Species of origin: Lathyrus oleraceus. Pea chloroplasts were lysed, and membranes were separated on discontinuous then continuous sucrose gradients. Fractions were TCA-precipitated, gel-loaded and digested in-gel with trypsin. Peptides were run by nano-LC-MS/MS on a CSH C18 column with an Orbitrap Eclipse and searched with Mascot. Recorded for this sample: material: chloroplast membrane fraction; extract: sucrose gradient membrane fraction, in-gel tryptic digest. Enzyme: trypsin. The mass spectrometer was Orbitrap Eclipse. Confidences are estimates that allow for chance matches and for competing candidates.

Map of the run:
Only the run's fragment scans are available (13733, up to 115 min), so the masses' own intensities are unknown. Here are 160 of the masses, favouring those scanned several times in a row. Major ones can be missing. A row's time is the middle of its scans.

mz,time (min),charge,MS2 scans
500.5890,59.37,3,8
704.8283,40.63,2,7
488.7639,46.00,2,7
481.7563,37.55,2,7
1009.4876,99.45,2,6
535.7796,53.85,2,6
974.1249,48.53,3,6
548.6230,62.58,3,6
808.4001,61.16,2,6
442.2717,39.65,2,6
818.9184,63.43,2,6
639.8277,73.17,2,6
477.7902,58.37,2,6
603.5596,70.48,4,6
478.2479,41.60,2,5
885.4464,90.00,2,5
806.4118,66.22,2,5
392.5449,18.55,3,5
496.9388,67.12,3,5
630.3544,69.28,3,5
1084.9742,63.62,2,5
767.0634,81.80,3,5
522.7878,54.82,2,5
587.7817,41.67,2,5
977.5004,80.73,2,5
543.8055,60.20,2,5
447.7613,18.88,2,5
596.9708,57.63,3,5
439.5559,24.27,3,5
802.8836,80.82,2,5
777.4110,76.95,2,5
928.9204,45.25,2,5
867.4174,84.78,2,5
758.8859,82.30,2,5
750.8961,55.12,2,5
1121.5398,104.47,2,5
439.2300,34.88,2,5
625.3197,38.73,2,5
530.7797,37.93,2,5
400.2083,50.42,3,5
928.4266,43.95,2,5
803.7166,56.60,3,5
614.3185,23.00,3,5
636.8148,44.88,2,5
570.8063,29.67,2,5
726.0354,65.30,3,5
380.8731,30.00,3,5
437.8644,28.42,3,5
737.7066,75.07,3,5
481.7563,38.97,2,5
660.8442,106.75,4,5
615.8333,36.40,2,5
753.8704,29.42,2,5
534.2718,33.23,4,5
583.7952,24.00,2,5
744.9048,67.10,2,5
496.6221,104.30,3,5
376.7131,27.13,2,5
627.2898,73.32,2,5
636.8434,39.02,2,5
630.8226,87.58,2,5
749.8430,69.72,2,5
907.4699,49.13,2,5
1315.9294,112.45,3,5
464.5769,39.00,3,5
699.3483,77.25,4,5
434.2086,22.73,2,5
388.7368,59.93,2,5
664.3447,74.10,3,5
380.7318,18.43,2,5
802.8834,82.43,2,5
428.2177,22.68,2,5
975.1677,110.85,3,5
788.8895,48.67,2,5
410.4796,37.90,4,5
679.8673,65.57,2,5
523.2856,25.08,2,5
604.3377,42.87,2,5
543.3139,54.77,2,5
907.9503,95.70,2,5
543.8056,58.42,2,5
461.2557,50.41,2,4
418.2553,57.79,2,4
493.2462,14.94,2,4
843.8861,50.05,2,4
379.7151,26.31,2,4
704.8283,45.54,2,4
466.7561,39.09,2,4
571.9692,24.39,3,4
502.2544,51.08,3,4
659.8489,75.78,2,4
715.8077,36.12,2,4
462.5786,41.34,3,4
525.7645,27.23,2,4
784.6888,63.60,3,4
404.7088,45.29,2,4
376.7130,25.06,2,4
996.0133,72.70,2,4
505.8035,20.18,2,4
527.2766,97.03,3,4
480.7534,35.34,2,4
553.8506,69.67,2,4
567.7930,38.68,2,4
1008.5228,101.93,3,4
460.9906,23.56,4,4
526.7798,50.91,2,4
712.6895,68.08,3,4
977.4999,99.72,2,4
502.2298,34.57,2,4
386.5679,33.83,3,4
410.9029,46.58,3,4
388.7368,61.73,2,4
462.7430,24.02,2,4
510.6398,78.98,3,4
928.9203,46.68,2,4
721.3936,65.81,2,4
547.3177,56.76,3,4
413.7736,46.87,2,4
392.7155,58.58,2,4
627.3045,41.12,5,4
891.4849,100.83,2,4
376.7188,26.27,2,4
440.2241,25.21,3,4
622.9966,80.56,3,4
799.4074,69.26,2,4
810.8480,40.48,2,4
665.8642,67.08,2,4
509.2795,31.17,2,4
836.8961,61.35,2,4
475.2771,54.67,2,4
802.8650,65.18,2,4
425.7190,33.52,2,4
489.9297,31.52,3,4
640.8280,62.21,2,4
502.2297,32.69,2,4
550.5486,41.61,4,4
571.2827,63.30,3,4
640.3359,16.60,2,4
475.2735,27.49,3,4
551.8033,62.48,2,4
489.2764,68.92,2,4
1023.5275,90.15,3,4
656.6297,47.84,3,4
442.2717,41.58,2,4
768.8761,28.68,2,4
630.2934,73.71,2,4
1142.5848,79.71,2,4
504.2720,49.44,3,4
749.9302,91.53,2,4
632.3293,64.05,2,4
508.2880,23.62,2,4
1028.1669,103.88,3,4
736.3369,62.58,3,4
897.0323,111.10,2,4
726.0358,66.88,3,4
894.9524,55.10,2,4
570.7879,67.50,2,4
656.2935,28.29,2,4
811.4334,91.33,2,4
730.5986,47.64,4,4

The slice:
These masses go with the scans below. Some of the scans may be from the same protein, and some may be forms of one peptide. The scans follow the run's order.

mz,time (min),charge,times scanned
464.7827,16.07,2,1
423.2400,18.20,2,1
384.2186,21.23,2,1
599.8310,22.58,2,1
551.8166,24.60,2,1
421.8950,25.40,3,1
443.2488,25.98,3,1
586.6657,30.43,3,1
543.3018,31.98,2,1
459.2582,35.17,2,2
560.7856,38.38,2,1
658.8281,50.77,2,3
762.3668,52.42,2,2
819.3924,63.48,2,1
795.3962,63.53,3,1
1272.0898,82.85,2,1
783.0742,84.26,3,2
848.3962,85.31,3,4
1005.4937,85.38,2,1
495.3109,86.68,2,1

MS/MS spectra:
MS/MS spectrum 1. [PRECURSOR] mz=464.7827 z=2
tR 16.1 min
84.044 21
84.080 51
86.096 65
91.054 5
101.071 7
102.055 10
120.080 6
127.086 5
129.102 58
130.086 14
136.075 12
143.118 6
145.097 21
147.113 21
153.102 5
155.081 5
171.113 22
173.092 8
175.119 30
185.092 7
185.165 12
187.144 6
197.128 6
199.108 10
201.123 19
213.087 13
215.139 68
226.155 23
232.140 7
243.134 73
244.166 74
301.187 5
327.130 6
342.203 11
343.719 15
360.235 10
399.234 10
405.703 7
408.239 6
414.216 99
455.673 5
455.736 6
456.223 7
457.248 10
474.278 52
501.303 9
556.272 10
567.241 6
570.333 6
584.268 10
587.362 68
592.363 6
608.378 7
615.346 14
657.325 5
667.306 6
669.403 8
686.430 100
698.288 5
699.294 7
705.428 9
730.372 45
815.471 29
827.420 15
Peptide matches: {"LEVINGKR": "99%"}
Source protein: Nuclear transport factor 2 domain-containing protein (KIW84_035797, A0A9D4Y338)
Assignments: 84.04 is imm E-H2O | 84.08 is imm K-NH3 | 86.10 is imm L/I | 102.06 is imm E | 175.12 is y1 | 215.14 is a2 | 243.13 is b2 | 342.20 is b3 | 343.72 is y6++ | 360.24 is y3 | 399.23 is y7-H2O++ | 408.24 is y7++ | 457.25 is y4-NH3 | 474.28 is y4 | 570.33 is y5-NH3 | 587.36 is y5 | 669.40 is y6-NH3 | 686.43 is y6 | 815.47 is y7

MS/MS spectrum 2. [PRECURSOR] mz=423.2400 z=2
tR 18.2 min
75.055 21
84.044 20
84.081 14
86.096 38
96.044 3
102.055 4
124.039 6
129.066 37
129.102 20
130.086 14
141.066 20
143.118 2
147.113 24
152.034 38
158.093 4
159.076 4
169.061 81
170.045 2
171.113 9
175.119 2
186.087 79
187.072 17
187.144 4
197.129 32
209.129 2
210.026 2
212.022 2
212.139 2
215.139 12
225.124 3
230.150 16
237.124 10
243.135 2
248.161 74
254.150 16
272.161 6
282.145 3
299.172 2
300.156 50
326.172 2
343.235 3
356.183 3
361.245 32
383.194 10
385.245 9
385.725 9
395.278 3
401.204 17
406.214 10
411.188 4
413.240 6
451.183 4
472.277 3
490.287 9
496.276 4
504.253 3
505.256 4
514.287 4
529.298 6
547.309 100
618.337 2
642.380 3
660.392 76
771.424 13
Peptide matches: {"GQIGEITK": "99%"}
Source protein: Large ribosomal subunit protein uL24c (RPL24, P11893)
Assignments: 84.04 is imm E-H2O | 84.08 is imm K-NH3 | 86.10 is imm L/I | 102.06 is imm E | 129.10 is y1-H2O | 130.09 is y1-NH3 | 143.12 is IG-CO internal | 147.11 is y1 | 158.09 is a2 | 159.08 is GE-CO internal | 169.06 is b2-NH3 | 171.11 is IG internal | 186.09 is b2 | 187.07 is GE internal | 187.14 is IT-CO internal | 197.13 is IT-H2O internal | 215.14 is IT internal | 225.12 is EI-H2O internal | 230.15 is y2-H2O | 243.14 is EI internal | 248.16 is y2 | 282.15 is b3-NH3 | 299.17 is b3 | 300.16 is IGE internal | 343.24 is y3-H2O | 361.25 is y3 | 385.73 is y7-H2O++ | 401.20 is GEIT internal | 413.24 is IGEI internal | 472.28 is y4-H2O | 490.29 is y4 | 529.30 is y5-H2O | 547.31 is y5 | 642.38 is y6-H2O | 660.39 is y6 | 771.42 is y7-NH3

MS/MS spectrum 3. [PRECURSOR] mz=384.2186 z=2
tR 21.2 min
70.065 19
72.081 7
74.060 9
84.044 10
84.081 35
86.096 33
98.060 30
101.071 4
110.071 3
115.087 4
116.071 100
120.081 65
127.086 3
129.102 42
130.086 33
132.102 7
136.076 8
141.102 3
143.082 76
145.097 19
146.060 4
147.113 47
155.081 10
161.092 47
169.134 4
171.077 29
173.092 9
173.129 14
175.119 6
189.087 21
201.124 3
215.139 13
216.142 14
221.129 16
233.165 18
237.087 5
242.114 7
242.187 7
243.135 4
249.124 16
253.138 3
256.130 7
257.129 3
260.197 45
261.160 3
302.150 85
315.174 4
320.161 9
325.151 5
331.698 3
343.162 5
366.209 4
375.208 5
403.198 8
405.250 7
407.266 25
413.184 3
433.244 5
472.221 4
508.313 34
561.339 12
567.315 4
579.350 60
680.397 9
Peptide matches: {"STATFIK": "99%"}
Source protein: Preprotein translocase subunit SECY, chloroplastic (SECY, Q9XQU4)
Assignments: 74.06 is imm T | 84.08 is imm K-NH3 | 86.10 is imm L/I | 120.08 is imm F | 129.10 is y1-H2O | 130.09 is y1-NH3 | 145.10 is TA-CO internal | 147.11 is y1 | 155.08 is TA-H2O internal | 161.09 is a2 | 171.08 is b2-H2O | 173.09 is TA internal | 189.09 is b2 | 221.13 is TF-CO internal | 233.17 is FI-CO internal | 242.11 is b3-H2O | 242.19 is y2-H2O | 249.12 is TF internal | 260.20 is y2 | 261.16 is FI internal | 302.15 is ATF-H2O internal | 320.16 is ATF internal | 331.70 is y6-H2O++ | 343.16 is b4-H2O | 407.27 is y3 | 433.24 is ATFI internal | 508.31 is y4 | 561.34 is y5-H2O | 579.35 is y5 | 680.40 is y6

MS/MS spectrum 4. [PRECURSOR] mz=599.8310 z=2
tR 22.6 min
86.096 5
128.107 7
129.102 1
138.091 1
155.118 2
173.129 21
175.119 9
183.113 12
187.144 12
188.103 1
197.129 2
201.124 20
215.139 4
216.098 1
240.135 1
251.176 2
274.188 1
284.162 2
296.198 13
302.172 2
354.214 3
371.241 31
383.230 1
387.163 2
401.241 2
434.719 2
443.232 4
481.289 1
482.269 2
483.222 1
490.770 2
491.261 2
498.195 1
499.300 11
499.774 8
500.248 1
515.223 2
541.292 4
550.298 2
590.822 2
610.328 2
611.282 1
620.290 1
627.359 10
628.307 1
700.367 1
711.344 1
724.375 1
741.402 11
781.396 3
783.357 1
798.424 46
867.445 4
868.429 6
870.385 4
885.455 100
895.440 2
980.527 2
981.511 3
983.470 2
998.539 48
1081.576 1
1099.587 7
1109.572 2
Peptide matches: {"VTLSGNQQPVR": "99%"}
Source protein: Nucleoid-associated protein (KIW84_040272, A0A9D4X9R7)
Assignments: 86.10 is imm L/I | 173.13 is a2 | 175.12 is y1 | 183.11 is b2-H2O | 187.14 is TL-CO internal | 197.13 is PV internal | 201.12 is b2 | 215.14 is TL internal | 274.19 is y2 | 284.16 is TLS-H2O internal | 296.20 is b3-H2O | 302.17 is TLS internal | 354.21 is y3-NH3 | 371.24 is y3 | 383.23 is b4-H2O | 387.16 is SGNQ internal | 401.24 is b4 | 434.72 is y8-NH3++ | 443.23 is y8++ | 481.29 is y4-H2O | 482.27 is y4-NH3 | 490.77 is y9-H2O++ | 491.26 is y9-NH3++ | 499.30 is y4 | 499.77 is y9++ | 541.29 is y10-H2O++ | 550.30 is y10++ | 590.82 is precursor-H2O++ | 610.33 is y5-NH3 | 627.36 is y5 | 700.37 is b7 | 724.38 is y6-NH3 | 741.40 is y6 | 781.40 is y7-NH3 | 798.42 is y7 | 867.45 is y8-H2O | 868.43 is y8-NH3 | 885.46 is y8 | 980.53 is y9-H2O | 981.51 is y9-NH3 | 998.54 is y9 | 1081.58 is y10-H2O | 1099.59 is y10
Probable co-eluting peptide: NTLSYAADESK (2+, m/z 599.78): 216.10 is b2 | 620.29 is y6 | 783.36 is y7 | 870.39 is y8 | 983.47 is y9

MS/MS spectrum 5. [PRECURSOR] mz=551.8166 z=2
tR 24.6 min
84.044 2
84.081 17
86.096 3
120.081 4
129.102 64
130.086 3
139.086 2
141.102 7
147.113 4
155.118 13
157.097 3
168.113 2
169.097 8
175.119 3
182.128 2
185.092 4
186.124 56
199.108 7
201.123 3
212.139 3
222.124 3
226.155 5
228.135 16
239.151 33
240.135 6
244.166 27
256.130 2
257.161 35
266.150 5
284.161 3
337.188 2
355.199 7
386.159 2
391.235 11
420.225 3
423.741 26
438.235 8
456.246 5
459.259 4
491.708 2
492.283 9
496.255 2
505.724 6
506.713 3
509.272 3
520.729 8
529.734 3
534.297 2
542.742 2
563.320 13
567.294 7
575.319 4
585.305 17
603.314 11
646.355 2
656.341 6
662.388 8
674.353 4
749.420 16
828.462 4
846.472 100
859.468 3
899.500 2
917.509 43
Peptide matches: {"GKAPSVATFPK": "99%"}
Source protein: Uncharacterized protein (KIW84_064789, A0A9D4WFA7)
Assignments: 84.08 is imm K-NH3 | 120.08 is imm F | 129.10 is y1-H2O | 130.09 is y1-NH3 | 147.11 is y1 | 157.10 is PS-CO internal | 168.11 is b2-H2O | 169.10 is b2-NH3 | 185.09 is PS internal | 186.12 is b2 | 226.16 is y2-H2O | 239.15 is b3-H2O | 240.14 is b3-NH3 | 244.17 is y2 | 256.13 is APS internal | 257.16 is b3 | 266.15 is PSV-H2O internal | 284.16 is PSV internal | 337.19 is b4-NH3 | 355.20 is APSV internal | 391.24 is y3 | 423.74 is y8++ | 456.25 is PSVAT internal | 459.26 is y9++ | 492.28 is y4 | 563.32 is y5 | 603.31 is PSVATF internal | 662.39 is y6 | 749.42 is y7 | 828.46 is y8-H2O | 846.47 is y8 | 859.47 is b9 | 899.50 is y9-H2O | 917.51 is y9

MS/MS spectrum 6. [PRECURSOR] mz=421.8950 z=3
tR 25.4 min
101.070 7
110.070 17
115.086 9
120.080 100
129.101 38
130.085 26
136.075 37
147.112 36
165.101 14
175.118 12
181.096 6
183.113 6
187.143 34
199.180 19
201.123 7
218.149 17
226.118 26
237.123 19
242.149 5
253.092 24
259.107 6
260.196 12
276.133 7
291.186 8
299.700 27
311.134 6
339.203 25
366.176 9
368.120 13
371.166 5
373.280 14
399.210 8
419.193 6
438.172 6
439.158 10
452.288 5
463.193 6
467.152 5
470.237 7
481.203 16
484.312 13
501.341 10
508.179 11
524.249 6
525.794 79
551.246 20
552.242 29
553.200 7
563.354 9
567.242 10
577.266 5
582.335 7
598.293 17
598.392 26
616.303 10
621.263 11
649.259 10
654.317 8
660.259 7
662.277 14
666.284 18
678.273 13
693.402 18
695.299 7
Peptide matches: {"IDHDANPQLIK": "99%"}
Source protein: Thioredoxin domain-containing protein (KIW84_066294, A0A9D5ABD9)
Assignments: 101.07 is imm Q | 110.07 is imm H | 129.10 is y1-H2O | 130.09 is y1-NH3 | 147.11 is y1 | 187.14 is y3++ | 201.12 is a2 | 260.20 is y2 | 291.19 is y5-NH3++ | 299.70 is y5++ | 339.20 is PQL internal | 366.18 is b3 | 368.12 is DHD internal | 373.28 is y3 | 438.17 is HDAN internal | 439.16 is DHDA internal | 452.29 is PQLI internal | 463.19 is b4-H2O | 481.20 is b4 | 484.31 is y4-NH3 | 501.34 is y4 | 524.25 is a5 | 552.24 is b5 | 598.39 is y5 | 649.26 is b6-NH3 | 666.28 is b6

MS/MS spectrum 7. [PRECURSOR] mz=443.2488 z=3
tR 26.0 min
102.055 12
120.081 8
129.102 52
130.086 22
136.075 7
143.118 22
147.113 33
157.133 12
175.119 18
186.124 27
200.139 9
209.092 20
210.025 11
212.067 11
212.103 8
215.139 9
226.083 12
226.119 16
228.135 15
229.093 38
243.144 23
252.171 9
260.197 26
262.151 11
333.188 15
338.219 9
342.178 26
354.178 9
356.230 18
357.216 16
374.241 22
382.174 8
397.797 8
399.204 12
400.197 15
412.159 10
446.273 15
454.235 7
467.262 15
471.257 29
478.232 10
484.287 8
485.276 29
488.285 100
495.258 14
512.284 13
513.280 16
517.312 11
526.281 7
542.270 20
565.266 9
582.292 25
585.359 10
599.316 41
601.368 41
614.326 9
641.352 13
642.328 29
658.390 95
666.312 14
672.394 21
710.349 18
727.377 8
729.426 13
Peptide matches: {"NKIENAGLNNLK": "99%"}
Source protein: Protein COFACTOR ASSEMBLY OF COMPLEX C SUBUNIT B ccb2 (KIW84_013222, A0A9D5GXE5)
Assignments: 102.06 is imm E | 129.10 is y1-H2O | 130.09 is y1-NH3 | 147.11 is y1 | 200.14 is LN-CO internal | 226.12 is b2-NH3 | 228.14 is LN internal | 229.09 is NN internal | 243.14 is b2 | 260.20 is y2 | 338.22 is b3-H2O | 342.18 is LNN internal | 356.23 is b3 | 357.22 is y3-NH3 | 374.24 is y3 | 467.26 is b4-H2O | 471.26 is y4-NH3 | 485.28 is b4 | 488.29 is y4 | 582.29 is b5-NH3 | 599.32 is b5 | 601.37 is y5 | 658.39 is y6 | 710.35 is b7-NH3 | 727.38 is b7 | 729.43 is y7

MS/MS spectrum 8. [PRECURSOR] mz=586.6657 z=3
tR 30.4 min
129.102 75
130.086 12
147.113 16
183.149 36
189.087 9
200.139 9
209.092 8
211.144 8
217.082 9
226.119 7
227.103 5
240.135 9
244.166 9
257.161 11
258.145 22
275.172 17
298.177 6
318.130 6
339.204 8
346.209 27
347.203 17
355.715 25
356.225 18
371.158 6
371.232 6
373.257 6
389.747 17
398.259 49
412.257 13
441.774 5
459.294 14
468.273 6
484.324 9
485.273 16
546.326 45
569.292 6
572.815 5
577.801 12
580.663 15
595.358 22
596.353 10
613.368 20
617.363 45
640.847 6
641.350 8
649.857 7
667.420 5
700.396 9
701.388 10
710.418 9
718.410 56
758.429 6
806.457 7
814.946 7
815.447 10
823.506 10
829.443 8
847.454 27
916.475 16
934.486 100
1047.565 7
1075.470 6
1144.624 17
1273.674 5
Peptide matches: unknown
A peptide near this m/z would explain some peaks: KNLKEPISETASLAQK (3+, m/z 586.33): 147.11 is y1 | 275.17 is y2 | 346.21 is y3 | 459.29 is y4 | 484.32 is b4 | 546.33 is y5 | 613.37 is b5 | 617.36 is y6 | 710.42 is b6 | 718.41 is y7 | 823.51 is b7 | 847.45 is y8 | 934.49 is y9 | 1047.57 is y10 | 1144.62 is y11

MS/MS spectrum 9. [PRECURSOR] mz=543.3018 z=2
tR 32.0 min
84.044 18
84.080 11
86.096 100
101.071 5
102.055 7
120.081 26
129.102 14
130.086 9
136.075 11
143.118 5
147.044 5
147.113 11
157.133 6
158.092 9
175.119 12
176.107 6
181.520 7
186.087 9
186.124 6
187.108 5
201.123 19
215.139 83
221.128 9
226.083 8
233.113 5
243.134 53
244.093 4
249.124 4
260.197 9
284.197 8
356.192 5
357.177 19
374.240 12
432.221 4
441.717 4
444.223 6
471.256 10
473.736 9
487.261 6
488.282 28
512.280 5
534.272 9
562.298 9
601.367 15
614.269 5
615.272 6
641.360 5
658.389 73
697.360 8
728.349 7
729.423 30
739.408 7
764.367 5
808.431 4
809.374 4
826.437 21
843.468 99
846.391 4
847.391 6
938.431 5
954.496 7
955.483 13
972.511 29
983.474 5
Against scan 7, the neutral mass is about 242.14 Da lighter. The peaks in common include that scan's y1, y2, y3, y4, y5, y6 and y7. Shifted by that mass: scan 7's b4 to 243.13 (b2 here), b5 to 357.18 (b3 here).
Peptide matches: {"IENAGLNNLK": "99%"}
Source protein: Protein COFACTOR ASSEMBLY OF COMPLEX C SUBUNIT B ccb2 (KIW84_013222, A0A9D5GXE5)
Assignments: 84.04 is imm E-H2O | 84.08 is imm K-NH3 | 86.10 is imm L/I | 102.06 is imm E | 129.10 is y1-H2O | 130.09 is y1-NH3 | 147.11 is y1 | 158.09 is NA-CO internal | 186.09 is NA internal | 215.14 is a2 | 226.08 is EN-H2O internal | 243.13 is b2 | 244.09 is EN internal | 260.20 is y2 | 356.19 is NAGL internal | 357.18 is b3 | 374.24 is y3 | 471.26 is y4-NH3 | 488.28 is y4 | 601.37 is y5 | 641.36 is y6-NH3 | 658.39 is y6 | 729.42 is y7 | 809.37 is b8-NH3 | 826.44 is y8-NH3 | 843.47 is y8 | 954.50 is y9-H2O | 955.48 is y9-NH3 | 972.51 is y9

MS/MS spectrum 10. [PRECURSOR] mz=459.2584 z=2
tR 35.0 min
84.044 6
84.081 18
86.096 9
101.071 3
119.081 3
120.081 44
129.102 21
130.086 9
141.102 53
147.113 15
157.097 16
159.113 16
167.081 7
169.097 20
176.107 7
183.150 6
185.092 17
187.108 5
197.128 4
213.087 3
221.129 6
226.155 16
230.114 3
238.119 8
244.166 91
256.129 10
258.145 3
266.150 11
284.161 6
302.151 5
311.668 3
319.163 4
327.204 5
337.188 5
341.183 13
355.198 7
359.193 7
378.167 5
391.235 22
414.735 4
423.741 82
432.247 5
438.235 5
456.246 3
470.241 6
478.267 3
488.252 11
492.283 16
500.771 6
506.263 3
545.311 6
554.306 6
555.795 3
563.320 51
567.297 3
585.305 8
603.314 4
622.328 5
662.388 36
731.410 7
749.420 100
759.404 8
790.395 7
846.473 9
Compared with scan 5, the neutral mass is about 185.12 Da lighter. Shared peaks include scan 5's y2, y3, y4, y5, y6, y7, y8 and y8++.
Peptide matches: {"APSVATFPK": "99%"}
Source protein: Uncharacterized protein (KIW84_064789, A0A9D4WFA7)
Assignments: 84.08 is imm K-NH3 | 120.08 is imm F | 129.10 is y1-H2O | 130.09 is y1-NH3 | 141.10 is a2 | 147.11 is y1 | 157.10 is PS-CO internal | 159.11 is SV-CO internal | 167.08 is PS-H2O internal | 169.10 is b2 | 185.09 is PS internal | 187.11 is SV internal | 226.16 is y2-H2O | 238.12 is b3-H2O | 244.17 is y2 | 256.13 is b3 | 258.15 is SVA internal | 266.15 is PSV-H2O internal | 284.16 is PSV internal | 327.20 is a4 | 337.19 is b4-H2O | 355.20 is b4 | 359.19 is SVAT internal | 391.24 is y3 | 414.74 is y8-H2O++ | 423.74 is y8++ | 456.25 is PSVAT internal | 492.28 is y4 | 545.31 is y5-H2O | 563.32 is y5 | 603.31 is PSVATF internal | 662.39 is y6 | 731.41 is y7-H2O | 749.42 is y7 | 846.47 is y8

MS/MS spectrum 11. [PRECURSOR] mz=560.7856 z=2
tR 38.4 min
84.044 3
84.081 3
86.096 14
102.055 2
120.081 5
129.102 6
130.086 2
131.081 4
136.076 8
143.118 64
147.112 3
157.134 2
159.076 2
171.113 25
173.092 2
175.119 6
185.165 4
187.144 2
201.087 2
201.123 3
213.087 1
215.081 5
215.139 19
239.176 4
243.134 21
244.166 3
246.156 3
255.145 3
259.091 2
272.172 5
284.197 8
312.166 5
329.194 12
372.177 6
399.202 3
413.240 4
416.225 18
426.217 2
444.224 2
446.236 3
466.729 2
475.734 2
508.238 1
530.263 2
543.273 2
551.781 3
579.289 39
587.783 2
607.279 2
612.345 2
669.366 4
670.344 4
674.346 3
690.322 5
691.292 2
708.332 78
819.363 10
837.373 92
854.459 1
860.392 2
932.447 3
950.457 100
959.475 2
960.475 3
Peptide matches: {"AVLEEYSGPR": "99%"}
Source protein: Inactive ATP-dependent zinc metalloprotease FTSHI 1 (KIW84_070709, A0A9D4VH19)
Assignments: 84.04 is imm E-H2O | 86.10 is imm L/I | 102.06 is imm E | 136.08 is imm Y | 143.12 is a2 | 171.11 is b2 | 175.12 is y1 | 215.14 is LE-CO internal | 243.13 is LE internal | 255.15 is y2-NH3 | 259.09 is EE internal | 272.17 is y2 | 284.20 is b3 | 312.17 is y3-NH3 | 329.19 is y3 | 372.18 is LEE internal | 399.20 is y4-NH3 | 413.24 is b4 | 416.23 is y4 | 466.73 is y8-H2O++ | 475.73 is y8++ | 551.78 is precursor-H2O++ | 579.29 is y5 | 690.32 is y6-H2O | 708.33 is y6 | 819.36 is y7-H2O | 837.37 is y7 | 932.45 is y8-H2O | 950.46 is y8

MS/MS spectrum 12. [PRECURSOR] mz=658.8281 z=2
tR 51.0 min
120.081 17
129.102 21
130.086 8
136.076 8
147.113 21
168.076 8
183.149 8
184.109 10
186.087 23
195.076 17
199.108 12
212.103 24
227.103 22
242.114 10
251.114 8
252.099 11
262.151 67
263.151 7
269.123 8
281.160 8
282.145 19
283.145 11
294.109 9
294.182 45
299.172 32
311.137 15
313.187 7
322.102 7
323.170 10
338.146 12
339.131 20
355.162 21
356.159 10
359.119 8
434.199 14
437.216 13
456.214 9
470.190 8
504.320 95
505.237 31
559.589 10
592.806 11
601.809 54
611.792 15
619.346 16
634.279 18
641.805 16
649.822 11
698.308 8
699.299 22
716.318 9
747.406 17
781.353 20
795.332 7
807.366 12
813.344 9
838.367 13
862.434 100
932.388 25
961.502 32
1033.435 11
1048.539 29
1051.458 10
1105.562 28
Peptide matches: no confident match

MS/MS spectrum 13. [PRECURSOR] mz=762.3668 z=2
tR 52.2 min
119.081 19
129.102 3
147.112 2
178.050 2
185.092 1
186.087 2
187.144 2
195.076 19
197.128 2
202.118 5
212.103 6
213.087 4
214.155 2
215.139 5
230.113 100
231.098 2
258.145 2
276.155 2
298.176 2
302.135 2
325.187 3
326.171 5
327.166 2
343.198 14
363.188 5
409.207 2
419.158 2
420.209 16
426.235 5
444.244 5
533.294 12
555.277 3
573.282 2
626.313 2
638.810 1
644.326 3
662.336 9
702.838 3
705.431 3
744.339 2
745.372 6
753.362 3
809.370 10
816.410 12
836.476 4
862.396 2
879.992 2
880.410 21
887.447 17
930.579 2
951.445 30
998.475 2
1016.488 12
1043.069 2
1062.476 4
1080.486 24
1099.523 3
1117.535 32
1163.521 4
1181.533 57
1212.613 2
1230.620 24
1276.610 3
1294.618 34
Peptide matches: {"TQITEAAM(ox)ELGSEK": "99%"}
Source protein: Nucleoid-associated protein (KIW84_040272, A0A9D4X9R7)
Assignments: 129.10 is y1-H2O | 147.11 is y1 | 187.14 is IT-CO internal | 197.13 is IT-H2O internal | 202.12 is a2 | 212.10 is b2-H2O | 213.09 is b2-NH3 | 215.14 is IT internal | 230.11 is b2 | 231.10 is TE internal | 258.15 is y2-H2O | 276.16 is y2 | 302.14 is TEA internal | 325.19 is b3-H2O | 326.17 is b3-NH3 | 343.20 is b3 | 363.19 is y3 | 419.16 is EAAM(ox) internal | 420.21 is y4 | 426.24 is b4-H2O | 444.24 is b4 | 533.29 is y5 | 555.28 is b5-H2O | 573.28 is b5 | 626.31 is b6-H2O | 638.81 is y12-H2O++ | 644.33 is b6 | 662.34 is y6 | 702.84 is y13-H2O++ | 745.37 is y7-CH4SO | 753.36 is precursor-H2O++ | 809.37 is y7 | 816.41 is y8-CH4SO | 862.40 is b8 | 880.41 is y8 | 887.45 is y9-CH4SO | 951.45 is y9 | 1016.49 is y10-CH4SO | 1062.48 is y10-H2O | 1080.49 is y10 | 1117.54 is y11-CH4SO | 1163.52 is y11-H2O | 1181.53 is y11 | 1230.62 is y12-CH4SO | 1276.61 is y12-H2O | 1294.62 is y12

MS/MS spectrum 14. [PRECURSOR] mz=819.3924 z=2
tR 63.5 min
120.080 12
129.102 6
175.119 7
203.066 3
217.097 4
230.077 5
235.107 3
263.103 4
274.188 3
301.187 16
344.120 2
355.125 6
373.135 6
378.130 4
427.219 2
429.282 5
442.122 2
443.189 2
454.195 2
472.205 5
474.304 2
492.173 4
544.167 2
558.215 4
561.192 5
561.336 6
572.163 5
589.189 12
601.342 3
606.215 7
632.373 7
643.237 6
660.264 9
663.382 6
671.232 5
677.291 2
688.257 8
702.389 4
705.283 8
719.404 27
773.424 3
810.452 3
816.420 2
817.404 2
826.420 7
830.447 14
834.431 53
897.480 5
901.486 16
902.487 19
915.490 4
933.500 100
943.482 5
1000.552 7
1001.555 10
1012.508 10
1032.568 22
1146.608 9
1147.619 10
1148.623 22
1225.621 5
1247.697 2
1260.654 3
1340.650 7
Peptide matches: {"FDDNNVVDSASTVVR": "99%"}
Source protein: Nuclear transport factor 2 domain-containing protein (KIW84_035797, A0A9D4Y338)
Assignments: 120.08 is imm F | 175.12 is y1 | 230.08 is DN internal | 235.11 is a2 | 263.10 is b2 | 274.19 is y2 | 344.12 is DNN internal | 378.13 is b3 | 443.19 is DNNV internal | 474.30 is y4 | 492.17 is b4 | 561.34 is y5 | 589.19 is b5-NH3 | 606.22 is b5 | 632.37 is y6 | 677.29 is a6 | 688.26 is b6-NH3 | 705.28 is b6 | 719.40 is y7 | 816.42 is y8-H2O | 817.40 is y8-NH3 | 834.43 is y8 | 915.49 is y9-H2O | 933.50 is y9 | 1032.57 is y10 | 1146.61 is y11 | 1260.65 is y12
Probable co-eluting peptide: DSSTVFVAGATGQAGIR (2+, m/z 818.92): 203.07 is b2 | 601.34 is y6 | 702.39 is y7 | 773.42 is y8 | 830.45 is y9 | 901.49 is y10 | 1000.55 is y11 | 1147.62 is y12

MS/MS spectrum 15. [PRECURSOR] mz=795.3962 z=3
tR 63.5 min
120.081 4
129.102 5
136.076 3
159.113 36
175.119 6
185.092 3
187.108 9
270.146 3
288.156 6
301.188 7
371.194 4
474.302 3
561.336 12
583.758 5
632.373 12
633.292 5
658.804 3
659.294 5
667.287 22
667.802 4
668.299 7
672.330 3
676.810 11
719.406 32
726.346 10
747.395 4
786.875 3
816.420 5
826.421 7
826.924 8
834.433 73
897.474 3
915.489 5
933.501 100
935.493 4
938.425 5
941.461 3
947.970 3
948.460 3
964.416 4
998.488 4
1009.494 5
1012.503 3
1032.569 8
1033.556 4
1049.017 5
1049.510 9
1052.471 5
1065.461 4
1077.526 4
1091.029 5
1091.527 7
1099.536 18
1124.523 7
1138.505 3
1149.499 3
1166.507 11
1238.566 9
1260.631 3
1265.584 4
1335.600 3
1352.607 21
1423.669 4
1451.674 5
Relative to scan 14, this peptide measures about 746.40 Da heavier. Recurring here: that scan's y1, y4, y5, y6, y7, y8, y9 and y10. Moved by the same mass: scan 14's b2 to 1009.49 (b9 here), b3 to 1124.52 (b10 here), b4 to 1238.57 (b11 here), b5 to 1352.61 (b12 here), b6 to 1451.67 (b13 here).
Peptide matches: {"SVTTTTRFDDNNVVDSASTVVR": "99%"}
Source protein: Nuclear transport factor 2 domain-containing protein (KIW84_035797, A0A9D4Y338)
Assignments: 120.08 is imm F | 159.11 is a2 | 175.12 is y1 | 187.11 is b2 | 270.15 is b3-H2O | 288.16 is b3 | 371.19 is b4-H2O | 474.30 is y4 | 561.34 is y5 | 632.37 is y6 | 667.80 is b12-H2O++ | 668.30 is b12-NH3++ | 676.81 is b12++ | 719.41 is y7 | 726.35 is b13++ | 747.40 is b7 | 816.42 is y8-H2O | 834.43 is y8 | 915.49 is y9-H2O | 933.50 is y9 | 947.97 is y17++ | 998.49 is y18++ | 1009.49 is b9 | 1032.57 is y10 | 1049.02 is y19++ | 1049.51 is y19++ iso1 | 1091.03 is y20-NH3++ | 1091.53 is y20-NH3++ iso1 | 1099.54 is y20++ | 1124.52 is b10 | 1238.57 is b11 | 1352.61 is b12 | 1451.67 is b13

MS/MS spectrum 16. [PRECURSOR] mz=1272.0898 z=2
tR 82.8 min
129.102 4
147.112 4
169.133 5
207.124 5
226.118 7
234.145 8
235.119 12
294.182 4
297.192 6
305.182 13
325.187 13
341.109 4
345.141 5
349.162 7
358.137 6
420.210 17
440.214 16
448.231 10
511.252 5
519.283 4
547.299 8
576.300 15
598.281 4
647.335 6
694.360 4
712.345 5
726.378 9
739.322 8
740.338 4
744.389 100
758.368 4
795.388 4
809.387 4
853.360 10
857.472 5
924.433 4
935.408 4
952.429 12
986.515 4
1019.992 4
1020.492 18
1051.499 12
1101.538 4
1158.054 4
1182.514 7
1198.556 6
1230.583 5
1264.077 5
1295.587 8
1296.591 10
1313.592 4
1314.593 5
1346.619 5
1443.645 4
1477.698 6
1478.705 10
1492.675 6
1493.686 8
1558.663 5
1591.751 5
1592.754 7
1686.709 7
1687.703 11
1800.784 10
Peptide matches: {"NNAGFPHNVVFDEDEIPAGVDASK selected as M+1": "90%"}
Source protein: Plastocyanin, chloroplastic (PETE, P16002)
Assignments: 129.10 is y1-H2O | 147.11 is y1 | 207.12 is PH-CO internal | 226.12 is PAG internal | 234.15 is y2 | 235.12 is PH internal | 305.18 is y3 | 325.19 is PAGV internal | 349.16 is PHN internal | 420.21 is y4 | 440.21 is PAGVD internal | 448.23 is PHNV internal | 511.25 is PAGVDA internal | 519.28 is y5 | 547.30 is PHNVV internal | 576.30 is y6 | 647.34 is y7 | 726.38 is y8-H2O | 744.39 is y8 | 857.47 is y9 | 986.52 is y10 | 1019.99 is y19++ | 1020.49 is y19++ iso1 | 1101.54 is y11 | 1198.56 is b23++ | 1230.58 is y12 | 1295.59 is b12-NH3 | 1296.59 is b12-NH3 iso1 | 1492.68 is y14 | 1493.69 is y14 iso1 | 1591.75 is y15 | 1592.75 is y15 iso1

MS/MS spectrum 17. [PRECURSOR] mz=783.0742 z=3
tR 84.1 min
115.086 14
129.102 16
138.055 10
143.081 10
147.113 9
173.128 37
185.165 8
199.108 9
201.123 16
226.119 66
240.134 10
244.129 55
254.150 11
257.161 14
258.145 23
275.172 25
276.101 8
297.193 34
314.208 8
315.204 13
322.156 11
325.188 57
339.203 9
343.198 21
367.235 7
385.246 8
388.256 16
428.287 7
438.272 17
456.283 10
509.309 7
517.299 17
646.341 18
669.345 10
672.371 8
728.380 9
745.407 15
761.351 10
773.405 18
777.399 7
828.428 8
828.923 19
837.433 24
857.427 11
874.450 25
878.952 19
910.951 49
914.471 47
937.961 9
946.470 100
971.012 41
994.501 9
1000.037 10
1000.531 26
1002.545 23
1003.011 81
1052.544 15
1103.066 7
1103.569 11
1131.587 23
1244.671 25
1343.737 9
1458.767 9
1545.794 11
Peptide matches: {"AATVLAM(ox)QSDVLEKEVEEIQK": "99%"}
Source protein: Transmembrane protein (KIW84_071498, A0A9D4ZTS6)
Assignments: 115.09 is a2 | 129.10 is y1-H2O | 143.08 is b2 | 147.11 is y1 | 173.13 is TV-CO internal | 201.12 is TV internal | 226.12 is b3-H2O | 244.13 is b3 | 257.16 is y2-H2O | 258.15 is y2-NH3 | 275.17 is y2 | 276.10 is M(ox)Q internal | 314.21 is TVL internal | 315.20 is a4 | 325.19 is b4-H2O | 343.20 is b4 | 385.25 is ATVL internal | 388.26 is y3 | 428.29 is a5 | 438.27 is b5-H2O | 456.28 is b5 | 509.31 is b6-H2O | 517.30 is y4 | 646.34 is y5 | 672.37 is y11++ | 728.38 is y6-NH3 | 745.41 is y6 | 773.41 is y13++ | 777.40 is precursor-NH3+++ | 828.43 is y14-H2O++ | 828.92 is y14-NH3++ | 837.43 is y14++ | 857.43 is y7-NH3 | 874.45 is y7 | 878.95 is y15-CH4SO++ | 910.95 is y15++ | 914.47 is y16-CH4SO++ | 937.96 is y16-NH3++ | 946.47 is y16++ | 971.01 is y17-CH4SO++ | 994.50 is y17-NH3++ | 1002.55 is y8 | 1003.01 is y17++ | 1052.54 is y18++ | 1103.07 is y19++ | 1103.57 is y19++ iso1 | 1131.59 is y9 | 1244.67 is y10 | 1343.74 is y11 | 1458.77 is y12 | 1545.79 is y13

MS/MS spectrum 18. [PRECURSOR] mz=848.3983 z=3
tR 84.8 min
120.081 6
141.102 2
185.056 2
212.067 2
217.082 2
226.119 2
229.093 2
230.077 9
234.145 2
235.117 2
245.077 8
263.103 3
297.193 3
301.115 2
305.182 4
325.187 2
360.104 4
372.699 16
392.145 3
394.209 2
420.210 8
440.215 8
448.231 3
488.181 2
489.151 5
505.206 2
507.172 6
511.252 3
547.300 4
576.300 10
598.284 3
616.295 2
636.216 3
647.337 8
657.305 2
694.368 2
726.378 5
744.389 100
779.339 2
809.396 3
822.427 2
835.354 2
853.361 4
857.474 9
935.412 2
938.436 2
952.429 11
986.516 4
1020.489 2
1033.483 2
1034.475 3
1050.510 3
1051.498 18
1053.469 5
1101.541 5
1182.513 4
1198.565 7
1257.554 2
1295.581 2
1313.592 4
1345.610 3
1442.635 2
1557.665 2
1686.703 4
Peptide matches: {"NNAGFPHNVVFDEDEIPAGVDASK selected as M+1": "90%"}
Source protein: Plastocyanin, chloroplastic (PETE, P16002)
Assignments: 120.08 is imm F | 212.07 is b2-NH3 | 217.08 is DE-CO internal | 226.12 is PAG internal | 229.09 is b2 | 234.15 is y2 | 235.12 is PH internal | 245.08 is DE internal | 263.10 is FD internal | 305.18 is y3 | 325.19 is PAGV internal | 360.10 is DED internal | 372.70 is y8++ | 392.15 is FDE internal | 420.21 is y4 | 440.22 is PAGVD internal | 448.23 is PHNV internal | 507.17 is FDED internal | 511.25 is PAGVDA internal | 547.30 is PHNVV internal | 576.30 is y6 | 647.34 is y7 | 694.37 is PHNVVF internal | 726.38 is y8-H2O | 744.39 is y8 | 835.35 is b8-NH3 | 857.47 is y9 | 986.52 is y10 | 1033.48 is b10-NH3 | 1050.51 is b10 | 1101.54 is y11 | 1295.58 is b12-NH3 | 1345.61 is y13

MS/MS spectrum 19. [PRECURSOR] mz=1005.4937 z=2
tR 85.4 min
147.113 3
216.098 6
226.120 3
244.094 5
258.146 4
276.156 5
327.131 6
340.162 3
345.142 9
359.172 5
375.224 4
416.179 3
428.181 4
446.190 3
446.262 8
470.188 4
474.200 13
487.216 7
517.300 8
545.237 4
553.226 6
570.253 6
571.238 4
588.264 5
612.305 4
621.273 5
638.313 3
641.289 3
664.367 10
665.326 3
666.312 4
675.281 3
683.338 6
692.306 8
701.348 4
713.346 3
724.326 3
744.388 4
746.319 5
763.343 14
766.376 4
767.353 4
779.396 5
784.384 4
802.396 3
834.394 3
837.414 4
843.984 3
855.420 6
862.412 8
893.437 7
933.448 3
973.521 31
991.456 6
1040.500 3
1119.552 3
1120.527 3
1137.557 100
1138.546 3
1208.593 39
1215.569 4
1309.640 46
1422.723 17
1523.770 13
Peptide matches: {"AATNETLTAPFNDFAAVEK": "99%"}
Source protein: glutamate-1-semialdehyde 2,1-aminomutase (KIW84_050033, A0A9D4WIQ7)
Assignments: 147.11 is y1 | 216.10 is TN internal | 226.12 is b3-H2O | 244.09 is NE internal | 258.15 is y2-H2O | 276.16 is y2 | 327.13 is TNE-H2O internal | 340.16 is b4-H2O | 345.14 is TNE internal | 359.17 is PFN internal | 375.22 is y3 | 416.18 is ATNE internal | 446.19 is TNET internal | 446.26 is y4 | 470.19 is b5-NH3 | 474.20 is PFND internal | 487.22 is b5 | 517.30 is y5 | 570.25 is b6-H2O | 571.24 is b6-NH3 | 588.26 is b6 | 664.37 is y6 | 683.34 is b7-H2O | 692.31 is PFNDFA internal | 701.35 is b7 | 779.40 is y7 | 784.38 is b8-H2O | 802.40 is b8 | 855.42 is b9-H2O | 893.44 is y8 | 1040.50 is y9 | 1119.55 is y10-H2O | 1120.53 is y10-NH3 | 1137.56 is y10 | 1208.59 is y11 | 1309.64 is y12 | 1422.72 is y13 | 1523.77 is y14

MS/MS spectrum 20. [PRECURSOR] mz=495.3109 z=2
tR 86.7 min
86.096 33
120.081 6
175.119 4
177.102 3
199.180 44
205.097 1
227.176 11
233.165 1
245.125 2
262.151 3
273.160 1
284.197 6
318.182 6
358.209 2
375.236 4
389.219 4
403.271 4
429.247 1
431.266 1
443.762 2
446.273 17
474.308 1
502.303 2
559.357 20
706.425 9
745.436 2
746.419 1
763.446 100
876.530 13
Peptide matches: {"LLGFLALSR": "99%"}
Source protein: Preprotein translocase subunit SECY, chloroplastic (SECY, Q9XQU4)
Assignments: 86.10 is imm L/I | 120.08 is imm F | 175.12 is y1 | 177.10 is GF-CO internal | 199.18 is a2 | 205.10 is GF internal | 227.18 is b2 | 245.13 is y2-NH3 | 262.15 is y2 | 284.20 is b3 | 318.18 is LGF internal | 358.21 is y3-NH3 | 375.24 is y3 | 389.22 is GFLA internal | 403.27 is a4 | 429.25 is y4-NH3 | 431.27 is b4 | 446.27 is y4 | 559.36 is y5 | 706.43 is y6 | 745.44 is y7-H2O | 746.42 is y7-NH3 | 763.45 is y7 | 876.53 is y8

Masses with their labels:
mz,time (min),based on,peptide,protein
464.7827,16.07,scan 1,LEVINGKR,Nuclear transport factor 2 domain-containing protein (A0A9D4Y338)
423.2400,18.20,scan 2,GQIGEITK,RPL24
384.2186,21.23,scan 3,STATFIK,SECY
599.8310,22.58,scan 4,VTLSGNQQPVR,Nucleoid-associated protein (A0A9D4X9R7)
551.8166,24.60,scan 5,GKAPSVATFPK,Uncharacterized protein (A0A9D4WFA7)
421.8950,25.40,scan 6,IDHDANPQLIK,Thioredoxin domain-containing protein (A0A9D5ABD9)
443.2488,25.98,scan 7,NKIENAGLNNLK,Protein COFACTOR ASSEMBLY OF COMPLEX C SUBUNIT B ccb2 (A0A9D5GXE5)
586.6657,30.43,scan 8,unknown,-
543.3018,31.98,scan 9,IENAGLNNLK,Protein COFACTOR ASSEMBLY OF COMPLEX C SUBUNIT B ccb2 (A0A9D5GXE5)
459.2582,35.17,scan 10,APSVATFPK,Uncharacterized protein (A0A9D4WFA7)
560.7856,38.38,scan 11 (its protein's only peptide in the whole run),AVLEEYSGPR,Inactive ATP-dependent zinc metalloprotease FTSHI 1 (A0A9D4VH19) (rests on one peptide)
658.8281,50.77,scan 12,unknown,-
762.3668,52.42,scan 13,TQITEAAM(ox)ELGSEK,Nucleoid-associated protein (A0A9D4X9R7)
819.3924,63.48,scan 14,FDDNNVVDSASTVVR,Nuclear transport factor 2 domain-containing protein (A0A9D4Y338)
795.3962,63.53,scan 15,SVTTTTRFDDNNVVDSASTVVR,Nuclear transport factor 2 domain-containing protein (A0A9D4Y338)
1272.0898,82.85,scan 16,NNAGFPHNVVFDEDEIPAGVDASK selected as M+1,PETE
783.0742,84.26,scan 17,AATVLAM(ox)QSDVLEKEVEEIQK,Transmembrane protein (A0A9D4ZTS6)
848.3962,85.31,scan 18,NNAGFPHNVVFDEDEIPAGVDASK selected as M+1,PETE
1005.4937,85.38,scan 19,AATNETLTAPFNDFAAVEK,"glutamate-1-semialdehyde 2,1-aminomutase (A0A9D4WIQ7)"
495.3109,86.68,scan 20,LLGFLALSR,SECY

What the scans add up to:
- Scans 1, 14 and 15: 3 peptides of Nuclear transport factor 2 domain-containing protein (KIW84_035797, A0A9D4Y338). These scans cover residues 60-81 and 174-181 of its 221 residues.
- Scans 3 and 20: 2 peptides of Preprotein translocase subunit SECY, chloroplastic (SECY, Q9XQU4). These scans cover residues 123-131 and 446-452 of its 527 residues.
- Scans 4 and 13: 2 peptides of Nucleoid-associated protein (KIW84_040272, A0A9D4X9R7). These scans cover residues 120-144 of its 186 residues.
- Scans 5 and 10: 2 peptides of Uncharacterized protein (KIW84_064789, A0A9D4WFA7). These scans cover residues 91-101 of its 175 residues.
- Scans 7 and 9: 2 peptides of Protein COFACTOR ASSEMBLY OF COMPLEX C SUBUNIT B ccb2 (KIW84_013222, A0A9D5GXE5). These scans cover residues 206-217 of its 294 residues.